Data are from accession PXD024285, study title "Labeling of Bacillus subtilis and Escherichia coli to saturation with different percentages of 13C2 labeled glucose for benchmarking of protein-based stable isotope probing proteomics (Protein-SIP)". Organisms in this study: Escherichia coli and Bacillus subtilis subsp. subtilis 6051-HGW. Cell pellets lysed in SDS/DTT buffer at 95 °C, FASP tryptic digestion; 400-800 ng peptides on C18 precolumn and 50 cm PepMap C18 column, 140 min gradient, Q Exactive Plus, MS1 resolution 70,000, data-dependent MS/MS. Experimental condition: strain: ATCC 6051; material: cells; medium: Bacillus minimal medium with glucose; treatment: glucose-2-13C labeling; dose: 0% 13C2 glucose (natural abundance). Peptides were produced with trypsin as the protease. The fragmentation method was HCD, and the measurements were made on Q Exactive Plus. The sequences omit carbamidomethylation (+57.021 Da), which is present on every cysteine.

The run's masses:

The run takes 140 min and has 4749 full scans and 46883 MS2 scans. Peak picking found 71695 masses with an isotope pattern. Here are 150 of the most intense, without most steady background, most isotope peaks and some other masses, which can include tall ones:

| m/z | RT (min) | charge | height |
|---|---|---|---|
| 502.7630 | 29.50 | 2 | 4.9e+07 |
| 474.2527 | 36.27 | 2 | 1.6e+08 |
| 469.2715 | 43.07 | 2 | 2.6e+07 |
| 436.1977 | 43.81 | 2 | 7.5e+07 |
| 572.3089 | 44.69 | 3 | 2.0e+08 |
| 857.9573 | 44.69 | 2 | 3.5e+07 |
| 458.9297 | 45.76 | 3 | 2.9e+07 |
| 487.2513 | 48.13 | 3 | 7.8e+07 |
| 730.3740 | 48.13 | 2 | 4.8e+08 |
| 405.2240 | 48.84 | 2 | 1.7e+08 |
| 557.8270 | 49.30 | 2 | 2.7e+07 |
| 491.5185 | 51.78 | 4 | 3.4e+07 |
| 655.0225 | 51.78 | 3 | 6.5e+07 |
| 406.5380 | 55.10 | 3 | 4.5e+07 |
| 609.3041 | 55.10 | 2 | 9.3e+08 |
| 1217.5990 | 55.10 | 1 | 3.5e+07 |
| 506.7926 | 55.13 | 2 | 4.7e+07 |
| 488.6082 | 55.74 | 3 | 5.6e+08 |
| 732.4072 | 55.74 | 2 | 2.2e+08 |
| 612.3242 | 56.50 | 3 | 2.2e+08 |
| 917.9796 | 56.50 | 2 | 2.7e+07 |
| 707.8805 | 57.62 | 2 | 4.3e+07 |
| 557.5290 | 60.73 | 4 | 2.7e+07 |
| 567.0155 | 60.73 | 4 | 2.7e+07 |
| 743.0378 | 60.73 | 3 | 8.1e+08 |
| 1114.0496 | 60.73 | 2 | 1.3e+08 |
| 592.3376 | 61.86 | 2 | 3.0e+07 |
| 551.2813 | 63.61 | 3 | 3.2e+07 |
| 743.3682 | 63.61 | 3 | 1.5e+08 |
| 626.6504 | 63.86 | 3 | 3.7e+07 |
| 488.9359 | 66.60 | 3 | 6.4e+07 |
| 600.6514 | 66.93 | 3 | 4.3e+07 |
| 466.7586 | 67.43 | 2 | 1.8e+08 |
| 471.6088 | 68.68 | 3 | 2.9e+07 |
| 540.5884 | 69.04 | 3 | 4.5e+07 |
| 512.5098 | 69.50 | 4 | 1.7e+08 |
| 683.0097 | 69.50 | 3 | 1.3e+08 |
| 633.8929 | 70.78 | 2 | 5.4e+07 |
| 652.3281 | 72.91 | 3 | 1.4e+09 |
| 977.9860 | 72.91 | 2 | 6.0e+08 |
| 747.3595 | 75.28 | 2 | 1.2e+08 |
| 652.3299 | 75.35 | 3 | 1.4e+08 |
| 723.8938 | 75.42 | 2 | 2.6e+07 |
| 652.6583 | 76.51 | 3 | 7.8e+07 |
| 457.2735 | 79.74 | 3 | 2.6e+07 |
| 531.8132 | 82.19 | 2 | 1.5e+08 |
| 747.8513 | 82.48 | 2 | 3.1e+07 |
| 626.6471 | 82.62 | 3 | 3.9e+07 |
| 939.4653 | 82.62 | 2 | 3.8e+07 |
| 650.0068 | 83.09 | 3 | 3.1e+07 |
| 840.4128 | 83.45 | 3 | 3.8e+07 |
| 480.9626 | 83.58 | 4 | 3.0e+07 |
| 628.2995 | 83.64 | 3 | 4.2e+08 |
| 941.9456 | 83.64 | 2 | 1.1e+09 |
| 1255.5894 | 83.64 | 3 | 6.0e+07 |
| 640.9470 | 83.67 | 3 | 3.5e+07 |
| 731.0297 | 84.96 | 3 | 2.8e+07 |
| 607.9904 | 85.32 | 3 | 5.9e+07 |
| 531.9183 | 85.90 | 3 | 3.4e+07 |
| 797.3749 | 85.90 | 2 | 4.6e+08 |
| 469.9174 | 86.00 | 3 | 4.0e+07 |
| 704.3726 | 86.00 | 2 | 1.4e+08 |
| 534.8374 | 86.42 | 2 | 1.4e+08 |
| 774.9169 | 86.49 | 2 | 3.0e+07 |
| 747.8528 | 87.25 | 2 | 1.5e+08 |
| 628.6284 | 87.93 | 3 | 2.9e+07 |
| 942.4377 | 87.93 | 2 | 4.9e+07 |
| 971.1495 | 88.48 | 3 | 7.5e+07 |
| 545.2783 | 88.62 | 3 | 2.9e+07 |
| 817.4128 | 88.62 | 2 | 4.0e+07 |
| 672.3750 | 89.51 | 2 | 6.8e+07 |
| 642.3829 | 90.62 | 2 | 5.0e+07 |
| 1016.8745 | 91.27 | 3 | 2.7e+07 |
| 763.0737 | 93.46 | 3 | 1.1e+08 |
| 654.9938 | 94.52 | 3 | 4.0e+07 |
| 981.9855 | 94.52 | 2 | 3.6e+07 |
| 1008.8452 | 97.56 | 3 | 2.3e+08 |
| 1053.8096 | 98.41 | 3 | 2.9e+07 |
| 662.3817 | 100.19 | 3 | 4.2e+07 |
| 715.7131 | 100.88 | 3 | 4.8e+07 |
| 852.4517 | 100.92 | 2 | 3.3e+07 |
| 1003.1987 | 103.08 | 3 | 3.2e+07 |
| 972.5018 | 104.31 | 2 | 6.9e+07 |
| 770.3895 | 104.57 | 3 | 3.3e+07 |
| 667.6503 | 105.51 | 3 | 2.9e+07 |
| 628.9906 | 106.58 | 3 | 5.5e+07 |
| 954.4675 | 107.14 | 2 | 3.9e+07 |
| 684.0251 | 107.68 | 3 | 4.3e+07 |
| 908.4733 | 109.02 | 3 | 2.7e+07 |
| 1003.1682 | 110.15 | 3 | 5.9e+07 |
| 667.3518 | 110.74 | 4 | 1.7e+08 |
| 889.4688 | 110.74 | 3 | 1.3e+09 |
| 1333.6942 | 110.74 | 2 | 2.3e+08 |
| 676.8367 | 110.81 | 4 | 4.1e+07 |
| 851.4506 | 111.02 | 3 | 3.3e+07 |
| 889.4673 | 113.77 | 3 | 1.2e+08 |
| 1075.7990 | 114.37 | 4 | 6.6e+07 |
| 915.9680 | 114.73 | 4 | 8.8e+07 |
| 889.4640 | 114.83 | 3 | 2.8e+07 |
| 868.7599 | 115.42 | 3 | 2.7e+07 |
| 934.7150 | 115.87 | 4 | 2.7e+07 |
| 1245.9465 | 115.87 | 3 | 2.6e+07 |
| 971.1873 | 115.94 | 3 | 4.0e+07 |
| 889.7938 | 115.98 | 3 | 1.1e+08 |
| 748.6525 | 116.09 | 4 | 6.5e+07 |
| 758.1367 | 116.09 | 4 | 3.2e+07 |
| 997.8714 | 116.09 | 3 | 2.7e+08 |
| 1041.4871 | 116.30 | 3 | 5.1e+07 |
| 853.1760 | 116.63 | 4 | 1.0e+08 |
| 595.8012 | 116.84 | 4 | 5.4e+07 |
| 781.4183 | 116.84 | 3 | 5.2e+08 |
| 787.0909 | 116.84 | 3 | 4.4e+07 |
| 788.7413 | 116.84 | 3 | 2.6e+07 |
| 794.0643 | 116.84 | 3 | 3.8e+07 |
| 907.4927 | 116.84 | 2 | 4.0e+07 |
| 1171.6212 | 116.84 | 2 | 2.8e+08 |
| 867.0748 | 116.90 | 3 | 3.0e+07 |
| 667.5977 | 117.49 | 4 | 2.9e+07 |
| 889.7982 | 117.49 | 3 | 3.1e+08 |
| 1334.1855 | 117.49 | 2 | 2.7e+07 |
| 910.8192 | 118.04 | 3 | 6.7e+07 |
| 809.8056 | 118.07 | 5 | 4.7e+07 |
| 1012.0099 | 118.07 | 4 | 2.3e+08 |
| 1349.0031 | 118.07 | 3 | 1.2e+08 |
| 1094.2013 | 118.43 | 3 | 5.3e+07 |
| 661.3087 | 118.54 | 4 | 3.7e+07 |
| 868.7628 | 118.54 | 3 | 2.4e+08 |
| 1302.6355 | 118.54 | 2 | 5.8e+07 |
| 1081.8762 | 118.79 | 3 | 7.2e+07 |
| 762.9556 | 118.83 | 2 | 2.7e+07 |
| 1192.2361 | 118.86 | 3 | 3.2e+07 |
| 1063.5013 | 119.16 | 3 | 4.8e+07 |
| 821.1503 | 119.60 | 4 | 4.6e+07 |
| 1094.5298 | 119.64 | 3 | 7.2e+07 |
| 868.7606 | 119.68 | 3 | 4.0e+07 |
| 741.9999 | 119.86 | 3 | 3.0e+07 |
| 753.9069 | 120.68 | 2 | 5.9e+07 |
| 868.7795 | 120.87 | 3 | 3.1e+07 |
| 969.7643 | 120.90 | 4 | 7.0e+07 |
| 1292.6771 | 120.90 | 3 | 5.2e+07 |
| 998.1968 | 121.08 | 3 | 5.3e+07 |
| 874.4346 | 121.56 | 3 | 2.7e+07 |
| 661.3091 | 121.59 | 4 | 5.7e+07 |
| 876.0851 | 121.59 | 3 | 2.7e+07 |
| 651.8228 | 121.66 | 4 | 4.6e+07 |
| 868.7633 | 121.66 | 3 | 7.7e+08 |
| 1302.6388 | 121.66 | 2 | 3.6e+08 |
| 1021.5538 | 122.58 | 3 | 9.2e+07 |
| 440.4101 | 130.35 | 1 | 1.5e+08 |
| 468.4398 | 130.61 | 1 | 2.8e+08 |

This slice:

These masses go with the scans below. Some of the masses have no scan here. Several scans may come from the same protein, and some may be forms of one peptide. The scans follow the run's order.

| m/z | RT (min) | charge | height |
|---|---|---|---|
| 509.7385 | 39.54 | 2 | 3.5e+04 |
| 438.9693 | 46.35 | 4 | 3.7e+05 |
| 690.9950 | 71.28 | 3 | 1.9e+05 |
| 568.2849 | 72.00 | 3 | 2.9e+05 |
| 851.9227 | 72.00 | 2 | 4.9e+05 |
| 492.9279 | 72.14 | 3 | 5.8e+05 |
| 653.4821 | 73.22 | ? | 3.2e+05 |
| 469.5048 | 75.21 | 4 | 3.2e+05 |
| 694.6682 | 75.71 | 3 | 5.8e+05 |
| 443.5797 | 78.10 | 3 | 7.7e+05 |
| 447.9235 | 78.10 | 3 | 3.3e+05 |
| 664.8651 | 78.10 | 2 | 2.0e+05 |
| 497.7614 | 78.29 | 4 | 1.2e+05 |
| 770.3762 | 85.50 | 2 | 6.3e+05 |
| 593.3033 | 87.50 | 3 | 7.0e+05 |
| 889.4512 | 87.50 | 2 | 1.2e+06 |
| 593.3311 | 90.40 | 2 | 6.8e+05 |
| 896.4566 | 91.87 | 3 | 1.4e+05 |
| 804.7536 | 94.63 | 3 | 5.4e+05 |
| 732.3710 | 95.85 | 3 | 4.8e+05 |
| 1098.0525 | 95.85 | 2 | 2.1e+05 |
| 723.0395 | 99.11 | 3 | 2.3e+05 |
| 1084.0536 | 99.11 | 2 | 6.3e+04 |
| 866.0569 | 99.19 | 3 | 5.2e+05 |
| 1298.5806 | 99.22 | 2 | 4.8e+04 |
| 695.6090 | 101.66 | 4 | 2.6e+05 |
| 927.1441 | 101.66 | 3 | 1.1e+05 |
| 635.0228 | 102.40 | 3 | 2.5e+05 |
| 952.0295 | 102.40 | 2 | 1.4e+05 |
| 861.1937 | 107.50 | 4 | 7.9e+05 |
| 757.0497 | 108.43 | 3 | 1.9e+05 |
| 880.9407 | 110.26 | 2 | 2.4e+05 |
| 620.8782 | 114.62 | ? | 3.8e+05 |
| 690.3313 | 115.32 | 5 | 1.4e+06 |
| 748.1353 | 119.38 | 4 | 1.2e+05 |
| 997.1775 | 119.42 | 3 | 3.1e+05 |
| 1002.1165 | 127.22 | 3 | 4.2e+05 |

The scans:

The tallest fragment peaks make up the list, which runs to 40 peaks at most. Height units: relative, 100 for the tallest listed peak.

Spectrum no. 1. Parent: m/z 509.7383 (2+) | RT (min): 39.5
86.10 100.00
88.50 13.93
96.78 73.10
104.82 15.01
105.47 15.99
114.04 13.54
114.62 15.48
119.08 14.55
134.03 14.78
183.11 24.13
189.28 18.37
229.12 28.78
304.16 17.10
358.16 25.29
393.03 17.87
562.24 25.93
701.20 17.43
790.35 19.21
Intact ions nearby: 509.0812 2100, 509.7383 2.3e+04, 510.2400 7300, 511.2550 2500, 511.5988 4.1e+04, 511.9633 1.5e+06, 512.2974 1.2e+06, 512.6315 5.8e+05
Leading candidate: LDEVEEER, 99%
Peak annotations: 304.16: y2 | 562.24: y4 | 790.35: y6 | 229.12: b2 | 358.16: b3 | 86.10: imm L/I

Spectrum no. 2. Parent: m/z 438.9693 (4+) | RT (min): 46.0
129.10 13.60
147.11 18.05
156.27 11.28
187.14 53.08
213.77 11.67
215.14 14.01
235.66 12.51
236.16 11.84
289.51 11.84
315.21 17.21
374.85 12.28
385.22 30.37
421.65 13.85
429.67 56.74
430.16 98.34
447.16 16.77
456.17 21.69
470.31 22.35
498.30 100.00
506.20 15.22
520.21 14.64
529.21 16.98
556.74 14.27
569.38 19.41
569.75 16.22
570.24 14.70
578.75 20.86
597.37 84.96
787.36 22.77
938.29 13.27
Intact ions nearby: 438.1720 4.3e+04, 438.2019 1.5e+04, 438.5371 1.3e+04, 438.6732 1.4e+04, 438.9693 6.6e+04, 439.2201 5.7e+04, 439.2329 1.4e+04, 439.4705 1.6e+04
Leading candidate: unassigned

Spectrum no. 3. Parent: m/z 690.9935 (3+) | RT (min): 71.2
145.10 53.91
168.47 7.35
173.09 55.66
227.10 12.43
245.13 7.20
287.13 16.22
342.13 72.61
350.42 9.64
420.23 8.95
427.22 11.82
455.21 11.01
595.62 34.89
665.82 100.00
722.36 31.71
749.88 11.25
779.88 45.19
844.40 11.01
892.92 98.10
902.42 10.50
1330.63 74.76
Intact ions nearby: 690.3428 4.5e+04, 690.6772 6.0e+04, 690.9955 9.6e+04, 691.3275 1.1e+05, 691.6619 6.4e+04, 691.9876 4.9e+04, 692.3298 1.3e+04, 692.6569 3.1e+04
Leading candidate: TANPEDIPEELRNGDCLK, 90%
Peak annotations: 420.23: y3 | 1330.63: y11 | 665.82: y11^2 | 722.36: y12^2 | 779.88: y13^2 | 844.40: y14^2 | 892.92: y15^2 | 595.62: y15^3 | 173.09: b2 | 287.13: b3 | 145.10: a2 | 227.10: int. PE | 342.13: int. PED | 455.21: int. PEDI

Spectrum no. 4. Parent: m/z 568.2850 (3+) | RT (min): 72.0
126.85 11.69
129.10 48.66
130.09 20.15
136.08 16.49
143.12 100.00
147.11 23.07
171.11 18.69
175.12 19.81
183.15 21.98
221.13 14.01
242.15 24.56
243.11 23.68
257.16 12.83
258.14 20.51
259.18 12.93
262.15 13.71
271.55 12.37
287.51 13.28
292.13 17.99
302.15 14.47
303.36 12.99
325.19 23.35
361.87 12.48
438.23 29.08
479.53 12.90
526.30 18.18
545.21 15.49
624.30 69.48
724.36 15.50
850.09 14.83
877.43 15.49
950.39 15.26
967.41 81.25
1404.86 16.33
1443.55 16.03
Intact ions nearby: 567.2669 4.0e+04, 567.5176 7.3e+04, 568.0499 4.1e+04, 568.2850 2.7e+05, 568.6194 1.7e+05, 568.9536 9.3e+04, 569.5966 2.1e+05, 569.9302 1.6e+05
Leading candidate: GLIQNPLNNDGEYQK, 90%
Peak annotations: 147.11: y1 | 438.23: y3 | 624.30: y5 | 967.41: y8 | 171.11: b2 | 526.30: b5 | 129.10: y1-H2O | 130.09: y1-NH3 | 257.16: y2-H2O | 258.14: y2-NH3 | 950.39: y8-NH3 | 143.12: a2 | 242.15: int. IQ | 243.11: int. QN | 292.13: int. YQ | 325.19: int. NPL | 136.08: imm Y

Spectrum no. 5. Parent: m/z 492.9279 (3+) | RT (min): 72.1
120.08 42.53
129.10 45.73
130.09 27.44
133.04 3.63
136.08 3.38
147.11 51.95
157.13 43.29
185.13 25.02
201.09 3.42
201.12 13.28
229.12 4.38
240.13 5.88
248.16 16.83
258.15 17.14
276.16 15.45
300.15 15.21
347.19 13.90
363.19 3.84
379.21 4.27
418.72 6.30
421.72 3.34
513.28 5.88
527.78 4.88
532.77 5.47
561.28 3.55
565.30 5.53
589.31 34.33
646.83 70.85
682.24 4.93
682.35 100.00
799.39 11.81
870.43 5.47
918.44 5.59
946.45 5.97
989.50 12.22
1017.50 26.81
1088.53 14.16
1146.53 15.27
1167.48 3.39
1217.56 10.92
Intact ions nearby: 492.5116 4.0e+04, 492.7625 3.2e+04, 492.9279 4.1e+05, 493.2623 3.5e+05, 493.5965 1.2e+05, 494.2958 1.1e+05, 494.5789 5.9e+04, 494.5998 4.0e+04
Leading candidate: IADLLDRDAFAEK, 99%
Peak annotations: 147.11: y1 | 276.16: y2 | 347.19: y3 | 565.30: y5 | 418.72: y7^2 | 532.77: y9^2 | 589.31: y10^2 | 646.83: y11^2 | 682.35: y12^2 | 185.13: b2 | 300.15: b3 | 129.10: y1-H2O | 130.09: y1-NH3 | 258.15: y2-H2O | 157.13: a2 | 201.09: int. AE | 201.12: int. DL-CO | 229.12: int. DL | 120.08: imm F

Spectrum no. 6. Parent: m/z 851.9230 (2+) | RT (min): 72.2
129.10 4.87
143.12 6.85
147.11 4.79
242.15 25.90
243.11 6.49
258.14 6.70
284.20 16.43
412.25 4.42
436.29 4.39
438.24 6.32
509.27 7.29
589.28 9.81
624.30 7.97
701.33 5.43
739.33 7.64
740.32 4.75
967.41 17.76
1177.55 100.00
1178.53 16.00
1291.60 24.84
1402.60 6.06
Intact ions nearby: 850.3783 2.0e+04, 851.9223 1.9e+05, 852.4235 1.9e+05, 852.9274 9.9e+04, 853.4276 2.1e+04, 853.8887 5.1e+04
The same neutral mass as scan 4, in a different charge state and at about the same time. Shared peaks include that scan's y1, y3, y5 and y8.
Leading candidate: GLIQNPLNNDGEYQK, 99%
Peak annotations: 147.11: y1 | 438.24: y3 | 624.30: y5 | 739.33: y6 | 967.41: y8 | 1177.55: y10 | 589.28: y10^2 | 1291.60: y11 | 284.20: b3 | 412.25: b4 | 129.10: y1-H2O | 258.14: y2-NH3 | 701.33: y12-H2O^2 | 509.27: b5-NH3 | 143.12: a2 | 242.15: int. IQ | 243.11: int. QN

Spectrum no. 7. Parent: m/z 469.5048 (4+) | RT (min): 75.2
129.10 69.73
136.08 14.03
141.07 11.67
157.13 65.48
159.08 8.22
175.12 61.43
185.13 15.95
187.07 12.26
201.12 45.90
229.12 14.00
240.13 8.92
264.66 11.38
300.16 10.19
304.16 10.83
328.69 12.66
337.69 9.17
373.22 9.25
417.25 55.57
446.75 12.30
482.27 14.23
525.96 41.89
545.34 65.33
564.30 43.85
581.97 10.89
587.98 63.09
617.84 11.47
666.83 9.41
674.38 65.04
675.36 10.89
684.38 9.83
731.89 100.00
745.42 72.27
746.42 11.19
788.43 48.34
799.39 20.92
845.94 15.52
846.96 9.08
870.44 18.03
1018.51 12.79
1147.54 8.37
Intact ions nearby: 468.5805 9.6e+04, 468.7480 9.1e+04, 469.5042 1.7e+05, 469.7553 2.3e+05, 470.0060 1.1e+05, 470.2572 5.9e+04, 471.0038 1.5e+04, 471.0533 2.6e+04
Relative to scan 5, the neutral mass is about 398.23 Da heavier. The peaks in common include scan 5's b2 and b3. Shifted by that mass, divided by the ion's charge: scan 5's y1 to 545.34 (y4 here), y2 to 674.38 (y5 here), y3 to 745.42 (y6 here), y7^2 to 617.84 (y10^2 here), y9^2 to 731.89 (y12^2 here).
Leading candidate: IADLLDRDAFAEKLER, 99%
Peak annotations: 175.12: y1 | 304.16: y2 | 417.25: y3 | 545.34: y4 | 674.38: y5 | 337.69: y5^2 | 745.42: y6 | 373.22: y6^2 | 446.75: y7^2 | 482.27: y8^2 | 617.84: y10^2 | 675.36: y11^2 | 731.89: y12^2 | 788.43: y13^2 | 525.96: y13^3 | 845.94: y14^2 | 564.30: y14^3 | 587.98: y15^3 | 185.13: b2 | 300.16: b3 | 264.66: y4-NH3^2 | 328.69: y5-H2O^2 | 666.83: y11-NH3^2 | 157.13: a2 | 159.08: int. AD-CO | 187.07: int. AD | 201.12: int. DL-CO | 229.12: int. DL

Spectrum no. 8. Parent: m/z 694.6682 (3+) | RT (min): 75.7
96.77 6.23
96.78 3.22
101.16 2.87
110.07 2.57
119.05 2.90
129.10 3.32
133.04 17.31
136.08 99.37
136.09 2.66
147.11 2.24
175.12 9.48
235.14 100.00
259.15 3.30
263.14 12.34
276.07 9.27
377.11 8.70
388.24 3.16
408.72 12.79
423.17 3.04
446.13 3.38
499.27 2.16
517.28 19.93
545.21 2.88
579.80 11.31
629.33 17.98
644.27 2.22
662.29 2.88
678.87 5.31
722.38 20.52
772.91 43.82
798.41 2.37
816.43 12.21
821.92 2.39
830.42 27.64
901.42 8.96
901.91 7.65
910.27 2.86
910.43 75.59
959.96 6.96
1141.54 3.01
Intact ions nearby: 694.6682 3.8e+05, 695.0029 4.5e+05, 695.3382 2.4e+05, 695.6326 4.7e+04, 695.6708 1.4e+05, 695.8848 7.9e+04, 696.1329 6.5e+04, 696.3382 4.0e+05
Leading candidate: YVCDTSVVLNDALDEGRR, 99%
Peak annotations: 175.12: y1 | 388.24: y3 | 517.28: y4 | 259.15: y4^2 | 816.43: y7 | 408.72: y7^2 | 579.80: y10^2 | 629.33: y11^2 | 678.87: y12^2 | 722.38: y13^2 | 772.91: y14^2 | 830.42: y15^2 | 910.43: y16^2 | 263.14: b2 | 423.17: b3 | 499.27: y4-H2O | 901.42: y16-H2O^2 | 235.14: a2 | 276.07: int. CD | 377.11: int. CDT | 133.04: imm C(cam) | 136.08: imm Y

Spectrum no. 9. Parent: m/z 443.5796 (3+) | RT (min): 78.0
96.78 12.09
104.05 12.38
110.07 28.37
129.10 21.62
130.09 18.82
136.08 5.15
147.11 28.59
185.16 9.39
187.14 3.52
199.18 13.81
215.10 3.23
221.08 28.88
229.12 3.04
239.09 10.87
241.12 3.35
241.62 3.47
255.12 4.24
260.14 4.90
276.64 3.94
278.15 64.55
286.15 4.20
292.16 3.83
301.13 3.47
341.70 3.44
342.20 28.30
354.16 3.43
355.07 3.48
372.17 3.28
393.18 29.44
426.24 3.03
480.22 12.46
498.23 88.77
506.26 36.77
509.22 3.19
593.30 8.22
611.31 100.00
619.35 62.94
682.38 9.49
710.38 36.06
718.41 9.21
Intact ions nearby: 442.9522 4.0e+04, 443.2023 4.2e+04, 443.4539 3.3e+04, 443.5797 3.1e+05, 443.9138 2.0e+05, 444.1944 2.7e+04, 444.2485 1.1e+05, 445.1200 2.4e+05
Leading candidate: ERPDLVLLDMK, 99%
Peak annotations: 147.11: y1 | 278.15: y2 | 393.18: y3 | 506.26: y4 | 619.35: y5 | 718.41: y6 | 286.15: b2 | 498.23: b4 | 611.31: b5 | 710.38: b6 | 129.10: y1-H2O | 130.09: y1-NH3 | 260.14: y2-H2O | 480.22: b4-H2O | 593.30: b5-H2O | 229.12: int. DL | 342.20: int. LLD | 104.05: imm M

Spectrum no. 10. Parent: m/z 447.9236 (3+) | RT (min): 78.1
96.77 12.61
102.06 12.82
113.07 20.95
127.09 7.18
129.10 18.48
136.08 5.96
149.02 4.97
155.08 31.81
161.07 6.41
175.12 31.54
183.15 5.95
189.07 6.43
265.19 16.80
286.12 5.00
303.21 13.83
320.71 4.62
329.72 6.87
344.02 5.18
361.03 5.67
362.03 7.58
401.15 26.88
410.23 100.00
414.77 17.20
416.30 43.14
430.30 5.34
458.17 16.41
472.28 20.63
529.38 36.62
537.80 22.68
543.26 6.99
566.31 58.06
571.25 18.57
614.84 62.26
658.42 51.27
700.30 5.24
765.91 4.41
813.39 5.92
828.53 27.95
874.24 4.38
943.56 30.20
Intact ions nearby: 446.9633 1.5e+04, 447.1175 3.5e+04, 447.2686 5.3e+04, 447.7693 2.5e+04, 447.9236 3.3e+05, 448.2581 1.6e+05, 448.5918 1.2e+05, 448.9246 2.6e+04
Leading candidate: IPGMDGIEILKR, 99%
Peak annotations: 175.12: y1 | 303.21: y2 | 416.30: y3 | 529.38: y4 | 265.19: y4^2 | 658.42: y5 | 329.72: y5^2 | 828.53: y7 | 414.77: y7^2 | 943.56: y8 | 472.28: y8^2 | 537.80: y9^2 | 566.31: y10^2 | 614.84: y11^2 | 410.23: y11^3 | 571.25: b6 | 320.71: y5-H2O^2 | 183.15: a2 | 543.26: a6 | 127.09: int. PG-CO | 155.08: int. PG | 161.07: int. GM-CO | 189.07: int. GM | 286.12: int. PGM | 401.15: int. PGMD | 458.17: int. PGMDG | 102.06: imm E

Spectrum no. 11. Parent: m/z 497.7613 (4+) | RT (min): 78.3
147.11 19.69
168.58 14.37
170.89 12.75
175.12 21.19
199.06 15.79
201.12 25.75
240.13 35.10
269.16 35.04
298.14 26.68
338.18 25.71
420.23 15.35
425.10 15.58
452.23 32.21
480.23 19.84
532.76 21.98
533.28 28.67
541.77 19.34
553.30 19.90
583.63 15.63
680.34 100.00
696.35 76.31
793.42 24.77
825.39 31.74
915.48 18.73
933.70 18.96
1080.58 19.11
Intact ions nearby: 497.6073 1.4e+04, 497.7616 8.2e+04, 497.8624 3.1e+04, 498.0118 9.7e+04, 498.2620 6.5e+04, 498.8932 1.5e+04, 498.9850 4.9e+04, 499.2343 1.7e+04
Leading candidate: SLHNLDILEKEYFNRP, 99%
Peak annotations: 533.28: y4 | 696.35: y5 | 825.39: y6 | 541.77: y8^2 | 201.12: b2 | 338.18: b3 | 452.23: b4 | 680.34: b6 | 793.42: b7 | 532.76: y8-H2O^2

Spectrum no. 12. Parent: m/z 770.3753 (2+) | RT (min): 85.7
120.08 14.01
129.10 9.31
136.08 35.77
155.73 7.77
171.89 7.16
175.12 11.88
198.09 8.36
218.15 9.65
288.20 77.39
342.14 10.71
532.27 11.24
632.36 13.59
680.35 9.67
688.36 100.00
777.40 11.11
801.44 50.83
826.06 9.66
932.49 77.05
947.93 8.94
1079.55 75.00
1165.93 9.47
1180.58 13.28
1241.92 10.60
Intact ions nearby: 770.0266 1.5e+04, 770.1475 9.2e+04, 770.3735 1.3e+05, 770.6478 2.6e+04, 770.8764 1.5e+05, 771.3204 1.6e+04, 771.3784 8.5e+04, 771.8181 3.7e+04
Leading candidate: SGNTTFMIGVEDIR, 99%
Peak annotations: 175.12: y1 | 288.20: y2 | 532.27: y4 | 688.36: y6 | 801.44: y7 | 932.49: y8 | 1079.55: y9 | 342.14: b4-H2O | 120.08: imm F

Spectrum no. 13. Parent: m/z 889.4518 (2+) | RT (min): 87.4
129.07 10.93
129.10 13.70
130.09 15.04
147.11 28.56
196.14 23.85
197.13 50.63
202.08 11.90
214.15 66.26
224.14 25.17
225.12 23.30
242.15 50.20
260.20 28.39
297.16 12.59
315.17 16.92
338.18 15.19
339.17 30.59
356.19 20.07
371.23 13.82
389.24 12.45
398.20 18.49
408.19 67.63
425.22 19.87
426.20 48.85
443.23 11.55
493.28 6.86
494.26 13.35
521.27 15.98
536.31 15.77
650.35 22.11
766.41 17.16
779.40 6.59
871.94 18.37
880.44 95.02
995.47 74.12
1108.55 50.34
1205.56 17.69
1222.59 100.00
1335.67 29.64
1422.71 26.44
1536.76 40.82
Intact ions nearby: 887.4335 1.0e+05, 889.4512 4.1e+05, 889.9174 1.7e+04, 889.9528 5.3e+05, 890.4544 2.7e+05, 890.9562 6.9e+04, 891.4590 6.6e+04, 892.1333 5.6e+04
Leading candidate: QLNSLNLDTENFEIK, 99%
Peak annotations: 147.11: y1 | 260.20: y2 | 389.24: y3 | 536.31: y4 | 650.35: y5 | 779.40: y6 | 880.44: y7 | 995.47: y8 | 1108.55: y9 | 1222.59: y10 | 1335.67: y11 | 1422.71: y12 | 1536.76: y13 | 242.15: b2 | 356.19: b3 | 443.23: b4 | 129.10: y1-H2O | 130.09: y1-NH3 | 371.23: y3-H2O | 1205.56: y10-NH3 | 224.14: b2-H2O | 225.12: b2-NH3 | 338.18: b3-H2O | 339.17: b3-NH3 | 425.22: b4-H2O | 426.20: b4-NH3 | 766.41: b7-NH3 | 214.15: a2 | 202.08: int. NS | 297.16: int. LNS-H2O | 315.17: int. LNS

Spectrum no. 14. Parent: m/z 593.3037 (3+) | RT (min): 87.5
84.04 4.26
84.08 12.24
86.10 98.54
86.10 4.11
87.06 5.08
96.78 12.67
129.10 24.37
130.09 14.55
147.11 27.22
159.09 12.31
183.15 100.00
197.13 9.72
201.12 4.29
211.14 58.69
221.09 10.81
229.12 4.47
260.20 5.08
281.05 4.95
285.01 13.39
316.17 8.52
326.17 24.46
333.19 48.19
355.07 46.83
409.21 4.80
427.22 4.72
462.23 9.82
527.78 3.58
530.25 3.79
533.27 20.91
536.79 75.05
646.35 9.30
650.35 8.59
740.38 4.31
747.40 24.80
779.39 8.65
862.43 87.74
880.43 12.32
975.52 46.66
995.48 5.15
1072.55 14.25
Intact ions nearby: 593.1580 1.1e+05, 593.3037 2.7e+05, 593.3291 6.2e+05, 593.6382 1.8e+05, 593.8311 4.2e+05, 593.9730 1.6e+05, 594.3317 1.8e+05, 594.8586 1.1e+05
The same neutral mass as scan 13, at another charge and at about the same time. Shared peaks include scan 13's y1, y2, y5, y6 and y7.
Leading candidate: QLNSLNLDTENFEIK, 90%
Peak annotations: 147.11: y1 | 260.20: y2 | 650.35: y5 | 779.39: y6 | 880.43: y7 | 129.10: y1-H2O | 130.09: y1-NH3 | 862.43: y7-H2O | 84.04: imm E-H2O | 84.08: imm K-NH3 | 86.10: imm L/I | 87.06: imm N
Likely interfering peptide: LPIDTIAEWK, charge 2, m/z 593.33; its peaks: 211.14: b2 | 333.19: y2 | 462.23: y3 | 533.27: y4 | 646.35: y5 | 747.40: y6 | 975.52: y8

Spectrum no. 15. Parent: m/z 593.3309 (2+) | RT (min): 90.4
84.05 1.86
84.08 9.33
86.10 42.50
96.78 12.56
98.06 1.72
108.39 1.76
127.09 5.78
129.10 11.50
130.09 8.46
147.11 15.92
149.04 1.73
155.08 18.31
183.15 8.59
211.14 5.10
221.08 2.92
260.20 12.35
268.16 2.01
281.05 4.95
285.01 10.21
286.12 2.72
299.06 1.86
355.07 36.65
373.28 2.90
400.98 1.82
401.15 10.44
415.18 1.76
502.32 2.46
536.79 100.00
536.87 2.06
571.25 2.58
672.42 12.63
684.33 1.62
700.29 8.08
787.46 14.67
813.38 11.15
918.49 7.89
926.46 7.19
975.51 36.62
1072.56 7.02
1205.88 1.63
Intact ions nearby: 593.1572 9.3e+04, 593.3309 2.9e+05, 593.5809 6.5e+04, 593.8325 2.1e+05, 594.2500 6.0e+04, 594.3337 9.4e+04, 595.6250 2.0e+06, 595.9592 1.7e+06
Compared with scan 10, the neutral mass is about 156.10 Da lighter. Shared peaks include that scan's b6. Moved by the same mass: scan 10's y2 to 147.11 (y1 here), y3 to 260.20 (y2 here), y4 to 373.28 (y3 here), y5 to 502.32 (y4 here), y7 to 672.42 (y6 here).
Leading candidate: IPGMDGIEILK, 99%
Peak annotations: 147.11: y1 | 260.20: y2 | 373.28: y3 | 502.32: y4 | 672.42: y6 | 787.46: y7 | 918.49: y8 | 975.51: y9 | 1072.56: y10 | 536.79: y10^2 | 211.14: b2 | 268.16: b3 | 571.25: b6 | 684.33: b7 | 813.38: b8 | 926.46: b9 | 129.10: y1-H2O | 130.09: y1-NH3 | 183.15: a2 | 127.09: int. PG-CO | 155.08: int. PG | 286.12: int. PGM | 401.15: int. PGMD | 415.18: int. DGIE | 84.05: imm E-H2O | 84.08: imm K-NH3 | 86.10: imm L/I

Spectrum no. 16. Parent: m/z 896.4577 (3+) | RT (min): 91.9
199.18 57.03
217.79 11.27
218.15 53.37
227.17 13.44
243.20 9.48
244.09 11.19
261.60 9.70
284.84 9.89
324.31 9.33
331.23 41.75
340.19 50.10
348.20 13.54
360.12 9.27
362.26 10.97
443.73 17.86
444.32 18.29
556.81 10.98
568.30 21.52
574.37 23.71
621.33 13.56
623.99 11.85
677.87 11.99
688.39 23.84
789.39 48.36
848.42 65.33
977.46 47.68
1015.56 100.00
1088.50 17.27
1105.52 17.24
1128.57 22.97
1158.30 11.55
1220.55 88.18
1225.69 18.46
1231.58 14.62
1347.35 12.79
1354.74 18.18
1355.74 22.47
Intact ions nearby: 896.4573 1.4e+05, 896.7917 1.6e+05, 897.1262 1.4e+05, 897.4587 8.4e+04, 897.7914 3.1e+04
Leading candidate: ILPLHPESGAPLELDQECEDLLAK, 99%
Peak annotations: 218.15: y2 | 331.23: y3 | 444.32: y4 | 688.39: y6 | 848.42: y7 | 977.46: y8 | 1105.52: y9 | 1220.55: y10 | 227.17: b2 | 574.37: b5 | 1015.56: b10 | 556.81: b11^2 | 1225.69: b12 | 1354.74: b13 | 677.87: b13^2 | 1088.50: y9-NH3 | 199.18: a2 | 244.09: int. DQ | 340.19: int. PLE | 348.20: int. PLH | 568.30: int. PLELD | 1355.74: b13+i

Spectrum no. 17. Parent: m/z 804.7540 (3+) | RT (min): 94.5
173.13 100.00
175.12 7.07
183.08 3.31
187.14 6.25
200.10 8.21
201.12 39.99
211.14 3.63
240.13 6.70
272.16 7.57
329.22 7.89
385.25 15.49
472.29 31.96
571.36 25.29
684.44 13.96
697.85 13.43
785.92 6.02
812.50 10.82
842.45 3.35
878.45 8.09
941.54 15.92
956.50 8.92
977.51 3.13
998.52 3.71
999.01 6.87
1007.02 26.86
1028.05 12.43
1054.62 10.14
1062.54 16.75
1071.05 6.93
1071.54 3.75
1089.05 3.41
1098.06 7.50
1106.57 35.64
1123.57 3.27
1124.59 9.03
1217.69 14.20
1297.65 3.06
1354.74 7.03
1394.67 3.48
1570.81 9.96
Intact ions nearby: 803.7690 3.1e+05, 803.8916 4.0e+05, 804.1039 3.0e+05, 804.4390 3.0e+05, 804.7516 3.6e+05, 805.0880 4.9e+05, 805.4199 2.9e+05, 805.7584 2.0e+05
Leading candidate: SIAQTNNLSEHYLEQLVSPLR, 99%
Peak annotations: 175.12: y1 | 385.25: y3 | 472.29: y4 | 571.36: y5 | 684.44: y6 | 812.50: y7 | 941.54: y8 | 1054.62: y9 | 1217.69: y10 | 1354.74: y11 | 1570.81: y13 | 785.92: y13^2 | 956.50: y16^2 | 1007.02: y17^2 | 1071.05: y18^2 | 1106.57: y19^2 | 201.12: b2 | 272.16: b3 | 842.45: b8 | 998.52: y17-NH3^2 | 1062.54: y18-NH3^2 | 1098.06: y19-NH3^2 | 173.13: a2 | 200.10: int. AQ | 211.14: int. PL

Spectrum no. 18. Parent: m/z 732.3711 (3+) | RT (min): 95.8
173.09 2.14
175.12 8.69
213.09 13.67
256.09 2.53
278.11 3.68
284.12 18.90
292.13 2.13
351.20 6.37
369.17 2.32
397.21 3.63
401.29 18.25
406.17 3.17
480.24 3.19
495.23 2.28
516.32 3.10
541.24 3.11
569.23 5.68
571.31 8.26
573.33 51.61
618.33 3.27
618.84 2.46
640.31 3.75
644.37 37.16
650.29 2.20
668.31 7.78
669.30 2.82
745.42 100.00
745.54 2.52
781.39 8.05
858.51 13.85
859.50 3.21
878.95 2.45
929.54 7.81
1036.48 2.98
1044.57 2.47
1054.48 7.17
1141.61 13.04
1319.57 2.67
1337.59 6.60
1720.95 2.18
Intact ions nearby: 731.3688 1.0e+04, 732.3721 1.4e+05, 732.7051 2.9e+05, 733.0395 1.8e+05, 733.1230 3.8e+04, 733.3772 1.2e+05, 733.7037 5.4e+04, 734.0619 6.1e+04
Leading candidate: GAYGGYVLGSEPDAITAGDIIR, 99%
Peak annotations: 175.12: y1 | 401.29: y3 | 516.32: y4 | 573.33: y5 | 644.37: y6 | 745.42: y7 | 858.51: y8 | 929.54: y9 | 1044.57: y10 | 1141.61: y11 | 571.31: y11^2 | 292.13: b3 | 406.17: b5 | 569.23: b6 | 668.31: b7 | 781.39: b8 | 1054.48: b11 | 1337.59: b14 | 650.29: b7-H2O | 1036.48: b11-H2O | 1319.57: b14-H2O | 541.24: a6 | 640.31: a7 | 173.09: int. TA | 213.09: int. PD | 278.11: int. YGG | 284.12: int. PDA | 397.21: int. PDAI

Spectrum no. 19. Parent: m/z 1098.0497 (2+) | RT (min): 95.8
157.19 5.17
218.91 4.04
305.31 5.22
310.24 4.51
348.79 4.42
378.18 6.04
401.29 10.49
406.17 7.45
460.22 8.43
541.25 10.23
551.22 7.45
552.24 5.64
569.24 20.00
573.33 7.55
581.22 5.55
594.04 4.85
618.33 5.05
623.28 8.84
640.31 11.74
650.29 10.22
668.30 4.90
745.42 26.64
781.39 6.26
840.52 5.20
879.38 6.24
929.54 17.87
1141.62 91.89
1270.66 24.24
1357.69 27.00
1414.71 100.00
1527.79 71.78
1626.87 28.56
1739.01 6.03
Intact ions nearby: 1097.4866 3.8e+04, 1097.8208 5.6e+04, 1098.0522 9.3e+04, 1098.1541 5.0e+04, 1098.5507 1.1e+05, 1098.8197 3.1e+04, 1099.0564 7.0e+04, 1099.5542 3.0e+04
The same neutral mass as scan 18, in a different charge state and at about the same time. The peaks in common include scan 18's b6, b7, b8, y3, y5, y7, y9 and y11.
Leading candidate: GAYGGYVLGSEPDAITAGDIIR, 99%
Peak annotations: 401.29: y3 | 573.33: y5 | 745.42: y7 | 929.54: y9 | 1141.62: y11 | 1270.66: y12 | 1357.69: y13 | 1414.71: y14 | 1527.79: y15 | 1626.87: y16 | 406.17: b5 | 569.24: b6 | 668.30: b7 | 781.39: b8 | 551.22: b6-H2O | 650.29: b7-H2O | 378.18: a5 | 640.31: a7

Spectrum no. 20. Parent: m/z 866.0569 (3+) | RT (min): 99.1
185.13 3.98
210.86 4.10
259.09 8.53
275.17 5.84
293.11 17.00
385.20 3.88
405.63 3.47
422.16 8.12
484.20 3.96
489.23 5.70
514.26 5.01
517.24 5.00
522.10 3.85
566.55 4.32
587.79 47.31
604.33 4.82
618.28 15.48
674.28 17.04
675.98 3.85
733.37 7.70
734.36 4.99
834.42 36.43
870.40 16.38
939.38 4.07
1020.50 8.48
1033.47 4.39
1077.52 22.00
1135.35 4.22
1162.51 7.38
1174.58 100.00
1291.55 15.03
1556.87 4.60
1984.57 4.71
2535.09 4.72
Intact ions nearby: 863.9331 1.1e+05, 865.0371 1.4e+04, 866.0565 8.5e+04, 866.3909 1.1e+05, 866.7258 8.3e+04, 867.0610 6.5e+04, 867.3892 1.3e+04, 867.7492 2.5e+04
Leading candidate: ALAECEPVYEEMPGWTEDITGAK, 99%
Peak annotations: 275.17: y3 | 604.33: y6 | 733.37: y7 | 834.42: y8 | 1020.50: y9 | 1077.52: y10 | 1174.58: y11 | 587.79: y11^2 | 185.13: b2 | 385.20: b4 | 674.28: b6 | 870.40: b8 | 1033.47: b9 | 1162.51: b10 | 1291.55: b11 | 259.09: int. EE | 293.11: int. YE | 422.16: int. YEE | 489.23: int. EPVY | 618.28: int. PVYEE

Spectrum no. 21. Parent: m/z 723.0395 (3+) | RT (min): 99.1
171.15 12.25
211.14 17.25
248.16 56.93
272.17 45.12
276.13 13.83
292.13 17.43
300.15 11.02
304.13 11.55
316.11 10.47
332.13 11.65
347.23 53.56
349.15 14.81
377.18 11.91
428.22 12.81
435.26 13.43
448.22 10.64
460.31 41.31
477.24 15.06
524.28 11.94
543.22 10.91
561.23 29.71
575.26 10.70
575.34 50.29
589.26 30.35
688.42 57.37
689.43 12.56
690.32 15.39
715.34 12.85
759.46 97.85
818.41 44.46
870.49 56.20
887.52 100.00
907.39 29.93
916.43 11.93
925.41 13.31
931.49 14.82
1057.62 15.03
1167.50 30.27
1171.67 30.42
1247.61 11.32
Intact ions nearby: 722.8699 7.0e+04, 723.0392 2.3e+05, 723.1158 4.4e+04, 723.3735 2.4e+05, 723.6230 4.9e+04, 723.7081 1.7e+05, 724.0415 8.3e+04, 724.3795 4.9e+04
Leading candidate: EGYQTFQAANGLQALDIVTK, 99%
Peak annotations: 248.16: y2 | 347.23: y3 | 460.31: y4 | 575.34: y5 | 688.42: y6 | 759.46: y7 | 887.52: y8 | 1057.62: y10 | 1171.67: y11 | 925.41: b8 | 1167.50: b11 | 870.49: y8-NH3 | 435.26: y8-H2O^2 | 332.13: b3-H2O | 561.23: b5-H2O | 907.39: b8-H2O | 276.13: int. FQ | 292.13: int. YQ | 349.15: int. GYQ | 377.18: int. QTF | 428.22: int. QALD | 448.22: int. TFQA

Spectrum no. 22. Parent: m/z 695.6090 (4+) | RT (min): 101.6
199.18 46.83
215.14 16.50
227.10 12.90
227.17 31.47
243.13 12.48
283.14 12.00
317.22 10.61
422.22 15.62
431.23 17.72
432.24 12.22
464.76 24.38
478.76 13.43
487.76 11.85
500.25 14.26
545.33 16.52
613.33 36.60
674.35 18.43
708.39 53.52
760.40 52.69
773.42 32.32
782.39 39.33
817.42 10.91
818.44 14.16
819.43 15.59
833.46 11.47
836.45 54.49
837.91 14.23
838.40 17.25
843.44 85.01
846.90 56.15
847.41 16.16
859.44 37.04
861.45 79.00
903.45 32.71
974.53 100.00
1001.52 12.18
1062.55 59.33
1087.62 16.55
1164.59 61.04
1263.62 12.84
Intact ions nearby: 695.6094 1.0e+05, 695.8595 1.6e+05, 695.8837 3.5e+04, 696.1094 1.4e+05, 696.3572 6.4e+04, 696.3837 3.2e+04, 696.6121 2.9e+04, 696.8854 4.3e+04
Leading candidate: IRDDLFTLLEGDKSNPEQYLDAVK, 99%
Peak annotations: 317.22: y3 | 432.24: y4 | 545.33: y5 | 708.39: y6 | 836.45: y7 | 1062.55: y9 | 1263.62: y11 | 782.39: y14^2 | 846.90: y15^2 | 903.45: y16^2 | 500.25: b4 | 613.33: b5 | 760.40: b6 | 861.45: b7 | 431.23: b7^2 | 974.53: b8 | 487.76: b8^2 | 1087.62: b9 | 859.44: b15^2 | 818.44: y7-H2O | 819.43: y7-NH3 | 837.91: y15-H2O^2 | 838.40: y15-NH3^2 | 1001.52: y18-H2O^2 | 843.44: b7-H2O | 422.22: b7-H2O^2 | 478.76: b8-H2O^2 | 833.46: a7 | 199.18: int. LL-CO | 215.14: int. TL | 227.10: int. PE | 227.17: int. LL | 243.13: int. LE

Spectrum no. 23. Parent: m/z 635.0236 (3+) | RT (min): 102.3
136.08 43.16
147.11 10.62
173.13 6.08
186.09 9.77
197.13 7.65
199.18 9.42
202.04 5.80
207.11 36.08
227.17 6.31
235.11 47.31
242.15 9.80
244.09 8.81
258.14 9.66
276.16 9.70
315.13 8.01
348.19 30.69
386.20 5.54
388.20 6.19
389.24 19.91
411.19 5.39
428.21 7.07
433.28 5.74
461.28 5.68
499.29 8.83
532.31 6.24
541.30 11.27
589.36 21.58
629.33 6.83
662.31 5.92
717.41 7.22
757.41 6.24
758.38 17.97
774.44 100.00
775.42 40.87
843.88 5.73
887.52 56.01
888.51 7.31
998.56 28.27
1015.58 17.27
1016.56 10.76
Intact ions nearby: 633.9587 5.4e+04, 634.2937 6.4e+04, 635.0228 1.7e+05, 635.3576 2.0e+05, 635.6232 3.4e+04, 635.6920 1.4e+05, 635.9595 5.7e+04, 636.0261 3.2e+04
Leading candidate: YALIANELQLGQSIIEK, 99%
Peak annotations: 147.11: y1 | 276.16: y2 | 389.24: y3 | 589.36: y5 | 717.41: y6 | 774.44: y7 | 887.52: y8 | 1015.58: y9 | 235.11: b2 | 348.19: b3 | 461.28: b4 | 532.31: b5 | 1016.56: b9 | 258.14: y2-H2O | 757.41: y7-NH3 | 998.56: y9-NH3 | 499.29: y9-H2O^2 | 629.33: b6-NH3 | 758.38: b7-NH3 | 207.11: a2 | 186.09: int. AN | 199.18: int. LI-CO | 227.17: int. LI | 242.15: int. LQ | 244.09: int. NE | 315.13: int. ANE | 386.20: int. LGQS | 428.21: int. IANE | 136.08: imm Y

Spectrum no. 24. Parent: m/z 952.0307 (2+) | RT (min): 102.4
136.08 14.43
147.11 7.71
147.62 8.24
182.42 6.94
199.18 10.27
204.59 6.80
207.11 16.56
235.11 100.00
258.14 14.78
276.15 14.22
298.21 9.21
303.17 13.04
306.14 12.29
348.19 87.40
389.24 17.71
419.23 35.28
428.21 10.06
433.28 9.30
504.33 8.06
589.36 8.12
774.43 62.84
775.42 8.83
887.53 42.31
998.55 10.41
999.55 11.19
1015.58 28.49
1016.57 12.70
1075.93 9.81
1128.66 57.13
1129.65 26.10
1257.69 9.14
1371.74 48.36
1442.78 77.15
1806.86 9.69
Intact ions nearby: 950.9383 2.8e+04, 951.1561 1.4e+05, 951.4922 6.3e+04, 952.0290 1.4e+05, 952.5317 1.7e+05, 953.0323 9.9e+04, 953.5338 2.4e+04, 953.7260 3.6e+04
Same neutral mass as scan 23, at another charge and at about the same time. Recurring here: scan 23's b3, y1, y2, y3, y5, y7, y8 and y9.
Leading candidate: YALIANELQLGQSIIEK, 99%
Peak annotations: 147.11: y1 | 276.15: y2 | 389.24: y3 | 589.36: y5 | 774.43: y7 | 887.53: y8 | 1015.58: y9 | 1128.66: y10 | 1257.69: y11 | 1371.74: y12 | 1442.78: y13 | 235.11: b2 | 348.19: b3 | 258.14: y2-H2O | 998.55: y9-NH3 | 207.11: a2 | 298.21: int. ALI | 428.21: int. IANE | 136.08: imm Y | 999.55: y9-NH3+i

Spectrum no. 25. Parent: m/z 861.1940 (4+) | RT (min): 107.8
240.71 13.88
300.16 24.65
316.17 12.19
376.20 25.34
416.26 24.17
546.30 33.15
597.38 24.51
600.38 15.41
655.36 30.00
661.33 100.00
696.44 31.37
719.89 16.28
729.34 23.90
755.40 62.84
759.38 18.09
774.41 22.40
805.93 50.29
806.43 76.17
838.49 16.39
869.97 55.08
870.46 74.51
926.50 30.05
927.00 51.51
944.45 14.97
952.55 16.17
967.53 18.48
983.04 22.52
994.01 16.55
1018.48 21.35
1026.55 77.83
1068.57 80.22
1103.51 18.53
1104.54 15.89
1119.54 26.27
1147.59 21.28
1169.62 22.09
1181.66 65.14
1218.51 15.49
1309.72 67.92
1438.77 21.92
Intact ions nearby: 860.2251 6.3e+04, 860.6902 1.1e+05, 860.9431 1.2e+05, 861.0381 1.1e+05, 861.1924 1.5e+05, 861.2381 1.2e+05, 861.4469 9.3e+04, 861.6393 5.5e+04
Leading candidate: no peptide assigned

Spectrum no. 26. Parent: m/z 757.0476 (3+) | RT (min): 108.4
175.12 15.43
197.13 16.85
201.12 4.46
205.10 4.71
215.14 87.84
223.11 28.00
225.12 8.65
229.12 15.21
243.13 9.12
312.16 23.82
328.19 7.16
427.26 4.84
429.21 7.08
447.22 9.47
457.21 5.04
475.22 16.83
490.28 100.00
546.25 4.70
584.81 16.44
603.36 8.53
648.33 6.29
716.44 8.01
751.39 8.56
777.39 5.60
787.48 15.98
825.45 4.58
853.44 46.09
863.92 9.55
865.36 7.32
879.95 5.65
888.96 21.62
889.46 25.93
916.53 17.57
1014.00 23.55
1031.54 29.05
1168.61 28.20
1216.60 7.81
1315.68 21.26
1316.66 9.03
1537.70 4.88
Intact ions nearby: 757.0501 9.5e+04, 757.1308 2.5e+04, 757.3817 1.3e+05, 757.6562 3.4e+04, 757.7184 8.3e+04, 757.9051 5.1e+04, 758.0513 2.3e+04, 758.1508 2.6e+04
Leading candidate: ELSYAGFSVFHDEALIPAFR, 99%
Peak annotations: 175.12: y1 | 490.28: y4 | 603.36: y5 | 716.44: y6 | 787.48: y7 | 916.53: y8 | 1031.54: y9 | 1168.61: y10 | 584.81: y10^2 | 1315.68: y11 | 751.39: y13^2 | 853.44: y15^2 | 888.96: y16^2 | 1014.00: y18^2 | 243.13: b2 | 879.95: y16-H2O^2 | 225.12: b2-H2O | 312.16: b3-H2O | 475.22: b4-H2O | 546.25: b5-H2O | 215.14: a2 | 201.12: int. LS | 205.10: int. GF | 427.26: int. EALI | 889.46: y16^2+i

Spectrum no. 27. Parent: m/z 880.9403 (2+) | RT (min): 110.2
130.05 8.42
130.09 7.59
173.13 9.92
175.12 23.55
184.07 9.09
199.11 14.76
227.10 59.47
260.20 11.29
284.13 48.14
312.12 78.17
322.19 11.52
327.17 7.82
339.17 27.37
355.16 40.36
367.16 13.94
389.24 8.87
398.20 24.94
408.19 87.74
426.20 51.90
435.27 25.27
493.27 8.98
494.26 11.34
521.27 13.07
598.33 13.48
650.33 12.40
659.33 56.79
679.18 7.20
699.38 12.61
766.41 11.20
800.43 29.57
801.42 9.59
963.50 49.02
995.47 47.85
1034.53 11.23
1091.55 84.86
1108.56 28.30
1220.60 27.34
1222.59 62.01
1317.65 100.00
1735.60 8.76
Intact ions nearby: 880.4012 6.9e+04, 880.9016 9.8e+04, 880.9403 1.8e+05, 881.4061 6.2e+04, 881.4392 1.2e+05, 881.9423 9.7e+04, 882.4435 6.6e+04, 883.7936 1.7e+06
Relative to scan 13, this peptide measures about 17.02 Da lighter. Recurring here: scan 13's y2, y3, y8, y9 and y10. Shifted by that mass: that scan's b3 to 339.17, b4 to 426.20.
Leading candidate: (-17.03)-QLNSLNLDTENFEIK, 99%
Peak annotations: 260.20: y2 | 389.24: y3 | 995.47: y8 | 1108.56: y9 | 1222.59: y10 | 339.17: b3 | 426.20: b4 | 766.41: b7 | 130.09: y1-NH3 | 1317.65: y11-H2O | 408.19: b4-H2O | 521.27: b5-H2O | 398.20: a4

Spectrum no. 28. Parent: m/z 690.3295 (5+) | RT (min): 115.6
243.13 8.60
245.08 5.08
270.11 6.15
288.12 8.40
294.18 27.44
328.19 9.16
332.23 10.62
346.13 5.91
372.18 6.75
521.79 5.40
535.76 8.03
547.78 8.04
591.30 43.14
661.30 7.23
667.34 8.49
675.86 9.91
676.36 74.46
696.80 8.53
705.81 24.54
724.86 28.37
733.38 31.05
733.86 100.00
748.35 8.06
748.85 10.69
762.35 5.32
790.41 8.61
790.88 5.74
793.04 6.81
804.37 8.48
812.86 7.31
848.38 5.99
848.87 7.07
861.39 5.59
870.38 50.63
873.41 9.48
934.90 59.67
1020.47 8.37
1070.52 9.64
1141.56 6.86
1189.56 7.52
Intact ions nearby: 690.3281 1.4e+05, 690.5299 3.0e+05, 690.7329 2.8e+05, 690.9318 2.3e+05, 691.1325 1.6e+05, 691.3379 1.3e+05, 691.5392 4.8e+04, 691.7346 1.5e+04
Leading candidate: unassigned

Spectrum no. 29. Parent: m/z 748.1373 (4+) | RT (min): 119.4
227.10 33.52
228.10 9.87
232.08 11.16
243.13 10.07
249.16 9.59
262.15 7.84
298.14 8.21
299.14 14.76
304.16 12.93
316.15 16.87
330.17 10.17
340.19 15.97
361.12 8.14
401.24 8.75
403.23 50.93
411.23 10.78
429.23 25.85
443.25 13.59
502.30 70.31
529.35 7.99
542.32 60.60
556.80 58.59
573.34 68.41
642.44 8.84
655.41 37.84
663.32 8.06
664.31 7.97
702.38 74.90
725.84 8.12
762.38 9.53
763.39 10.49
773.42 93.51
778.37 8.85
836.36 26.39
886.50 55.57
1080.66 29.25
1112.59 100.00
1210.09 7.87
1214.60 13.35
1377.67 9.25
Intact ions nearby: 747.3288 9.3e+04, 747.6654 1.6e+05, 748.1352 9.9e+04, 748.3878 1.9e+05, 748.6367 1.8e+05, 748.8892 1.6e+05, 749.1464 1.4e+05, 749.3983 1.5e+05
Leading candidate: VTDLLIACAEQYLATGSAPELAEAVVER, 99%
Peak annotations: 304.16: y2 | 403.23: y3 | 502.30: y4 | 573.34: y5 | 702.38: y6 | 773.42: y7 | 886.50: y8 | 1112.59: y10 | 556.80: y10^2 | 316.15: b3 | 429.23: b4 | 542.32: b5 | 655.41: b6 | 1214.60: b11 | 1377.67: b12 | 298.14: b3-H2O | 411.23: b4-H2O | 401.24: a4 | 227.10: int. PE | 232.08: int. AC | 243.13: int. EL | 330.17: int. TDL | 340.19: int. PEL | 361.12: int. CAE | 443.25: int. TDLL

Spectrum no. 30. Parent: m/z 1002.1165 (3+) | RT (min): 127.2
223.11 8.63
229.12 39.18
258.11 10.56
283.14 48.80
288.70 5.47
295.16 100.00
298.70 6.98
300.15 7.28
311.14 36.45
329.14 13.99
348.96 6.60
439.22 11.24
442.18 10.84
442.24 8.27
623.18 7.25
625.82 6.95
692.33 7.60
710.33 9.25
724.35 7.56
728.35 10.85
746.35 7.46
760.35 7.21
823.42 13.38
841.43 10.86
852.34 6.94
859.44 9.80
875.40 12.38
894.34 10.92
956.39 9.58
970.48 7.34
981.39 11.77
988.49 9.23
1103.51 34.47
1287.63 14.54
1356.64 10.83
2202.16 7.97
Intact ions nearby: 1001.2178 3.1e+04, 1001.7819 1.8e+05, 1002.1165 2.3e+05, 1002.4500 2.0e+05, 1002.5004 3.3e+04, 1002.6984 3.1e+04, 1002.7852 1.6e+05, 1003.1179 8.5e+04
Leading candidate: EVLDSTTLEDLASYTDGEQEAYMFYI isolated at M+1, 90%
Peak annotations: 295.16: y2 | 442.24: y3 | 229.12: b2 | 746.35: b7 | 859.44: b8 | 988.49: b9 | 1103.51: b10 | 1287.63: b12 | 439.22: b4-H2O | 728.35: b7-H2O | 841.43: b8-H2O | 970.48: b9-H2O | 258.11: int. EQ | 283.14: int. FY-CO | 311.14: int. FY | 329.14: int. QEA | 442.18: int. YMF

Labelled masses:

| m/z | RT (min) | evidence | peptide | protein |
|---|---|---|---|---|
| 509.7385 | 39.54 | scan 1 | LDEVEEER | purA |
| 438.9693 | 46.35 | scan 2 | unknown | - |
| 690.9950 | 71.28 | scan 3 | TANPEDIPEELRNGDCLK | yozI |
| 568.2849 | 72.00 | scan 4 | GLIQNPLNNDGEYQK | yozI |
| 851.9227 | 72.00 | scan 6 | GLIQNPLNNDGEYQK | yozI |
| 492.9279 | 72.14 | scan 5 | IADLLDRDAFAEK | purA |
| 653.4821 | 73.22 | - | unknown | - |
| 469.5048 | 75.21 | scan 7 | IADLLDRDAFAEKLER | purA |
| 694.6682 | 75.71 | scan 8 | YVCDTSVVLNDALDEGRR | purA |
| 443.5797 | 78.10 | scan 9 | ERPDLVLLDMK | spo0F |
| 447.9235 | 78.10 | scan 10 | IPGMDGIEILKR | spo0F |
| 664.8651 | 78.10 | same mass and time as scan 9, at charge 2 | ERPDLVLLDMK | spo0F |
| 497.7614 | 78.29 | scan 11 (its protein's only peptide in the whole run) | SLHNLDILEKEYFNRP | kapB (rests on one peptide) |
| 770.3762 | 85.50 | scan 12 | SGNTTFMIGVEDIR | darA |
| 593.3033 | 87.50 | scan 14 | QLNSLNLDTENFEIK | yozI |
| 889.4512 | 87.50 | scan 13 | QLNSLNLDTENFEIK | yozI |
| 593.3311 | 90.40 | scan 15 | IPGMDGIEILK | spo0F |
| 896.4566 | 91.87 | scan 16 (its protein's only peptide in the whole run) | ILPLHPESGAPLELDQECEDLLAK | ydhE (rests on one peptide) |
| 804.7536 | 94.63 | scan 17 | SIAQTNNLSEHYLEQLVSPLR | cymR |
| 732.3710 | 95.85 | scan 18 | GAYGGYVLGSEPDAITAGDIIR | cymR |
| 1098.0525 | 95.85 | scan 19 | GAYGGYVLGSEPDAITAGDIIR | cymR |
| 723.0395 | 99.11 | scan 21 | EGYQTFQAANGLQALDIVTK | spo0F |
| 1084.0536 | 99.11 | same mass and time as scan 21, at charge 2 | EGYQTFQAANGLQALDIVTK | spo0F |
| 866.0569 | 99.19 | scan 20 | ALAECEPVYEEMPGWTEDITGAK | purA |
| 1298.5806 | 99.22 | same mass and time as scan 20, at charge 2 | ALAECEPVYEEMPGWTEDITGAK | purA |
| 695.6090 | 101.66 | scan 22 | IRDDLFTLLEGDKSNPEQYLDAVK | yclM |
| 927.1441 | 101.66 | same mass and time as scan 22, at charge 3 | IRDDLFTLLEGDKSNPEQYLDAVK | yclM |
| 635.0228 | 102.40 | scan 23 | YALIANELQLGQSIIEK | yclM |
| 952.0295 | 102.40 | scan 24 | YALIANELQLGQSIIEK | yclM |
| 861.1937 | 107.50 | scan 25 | unknown | - |
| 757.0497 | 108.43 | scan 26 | ELSYAGFSVFHDEALIPAFR | yclM |
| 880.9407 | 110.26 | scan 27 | (-17.03)-QLNSLNLDTENFEIK | yozI |
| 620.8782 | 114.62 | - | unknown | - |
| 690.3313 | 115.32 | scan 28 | unknown | - |
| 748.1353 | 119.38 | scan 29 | VTDLLIACAEQYLATGSAPELAEAVVER | yclM |
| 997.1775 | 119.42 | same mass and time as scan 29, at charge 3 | VTDLLIACAEQYLATGSAPELAEAVVER | yclM |
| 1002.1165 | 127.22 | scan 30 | EVLDSTTLEDLASYTDGEQEAYMFYI isolated at M+1 | cymR |

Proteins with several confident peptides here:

- Scans 1, 5, 7, 8 and 20: 5 peptides of Adenylosuccinate synthetase (purA, P29726). These scans cover residues 112-119, 147-162, 199-216 and 362-384 of its 430 residues.
- Scans 3, 4, 6, 13, 14 and 27: 3 peptides of Uncharacterized protein YozI (yozI, O31838). These scans cover residues 14-28, 78-95 and 102-116 of its 121 residues.
- Scans 9, 10, 15 and 21: 4 peptides of Sporulation initiation phosphotransferase F (spo0F, P06628). These scans cover residues 26-68 of its 124 residues.
- Scans 17, 18, 19 and 30: 3 peptides of HTH-type transcriptional regulator CymR (cymR, O34527). These scans cover residues 30-50, 60-81 and 113-138 of its 138 residues.
- Scans 22, 23, 24, 26 and 29: 4 peptides of Aspartokinase 3 (yclM, P94417). These scans cover residues 48-116 and 248-267 of its 454 residues.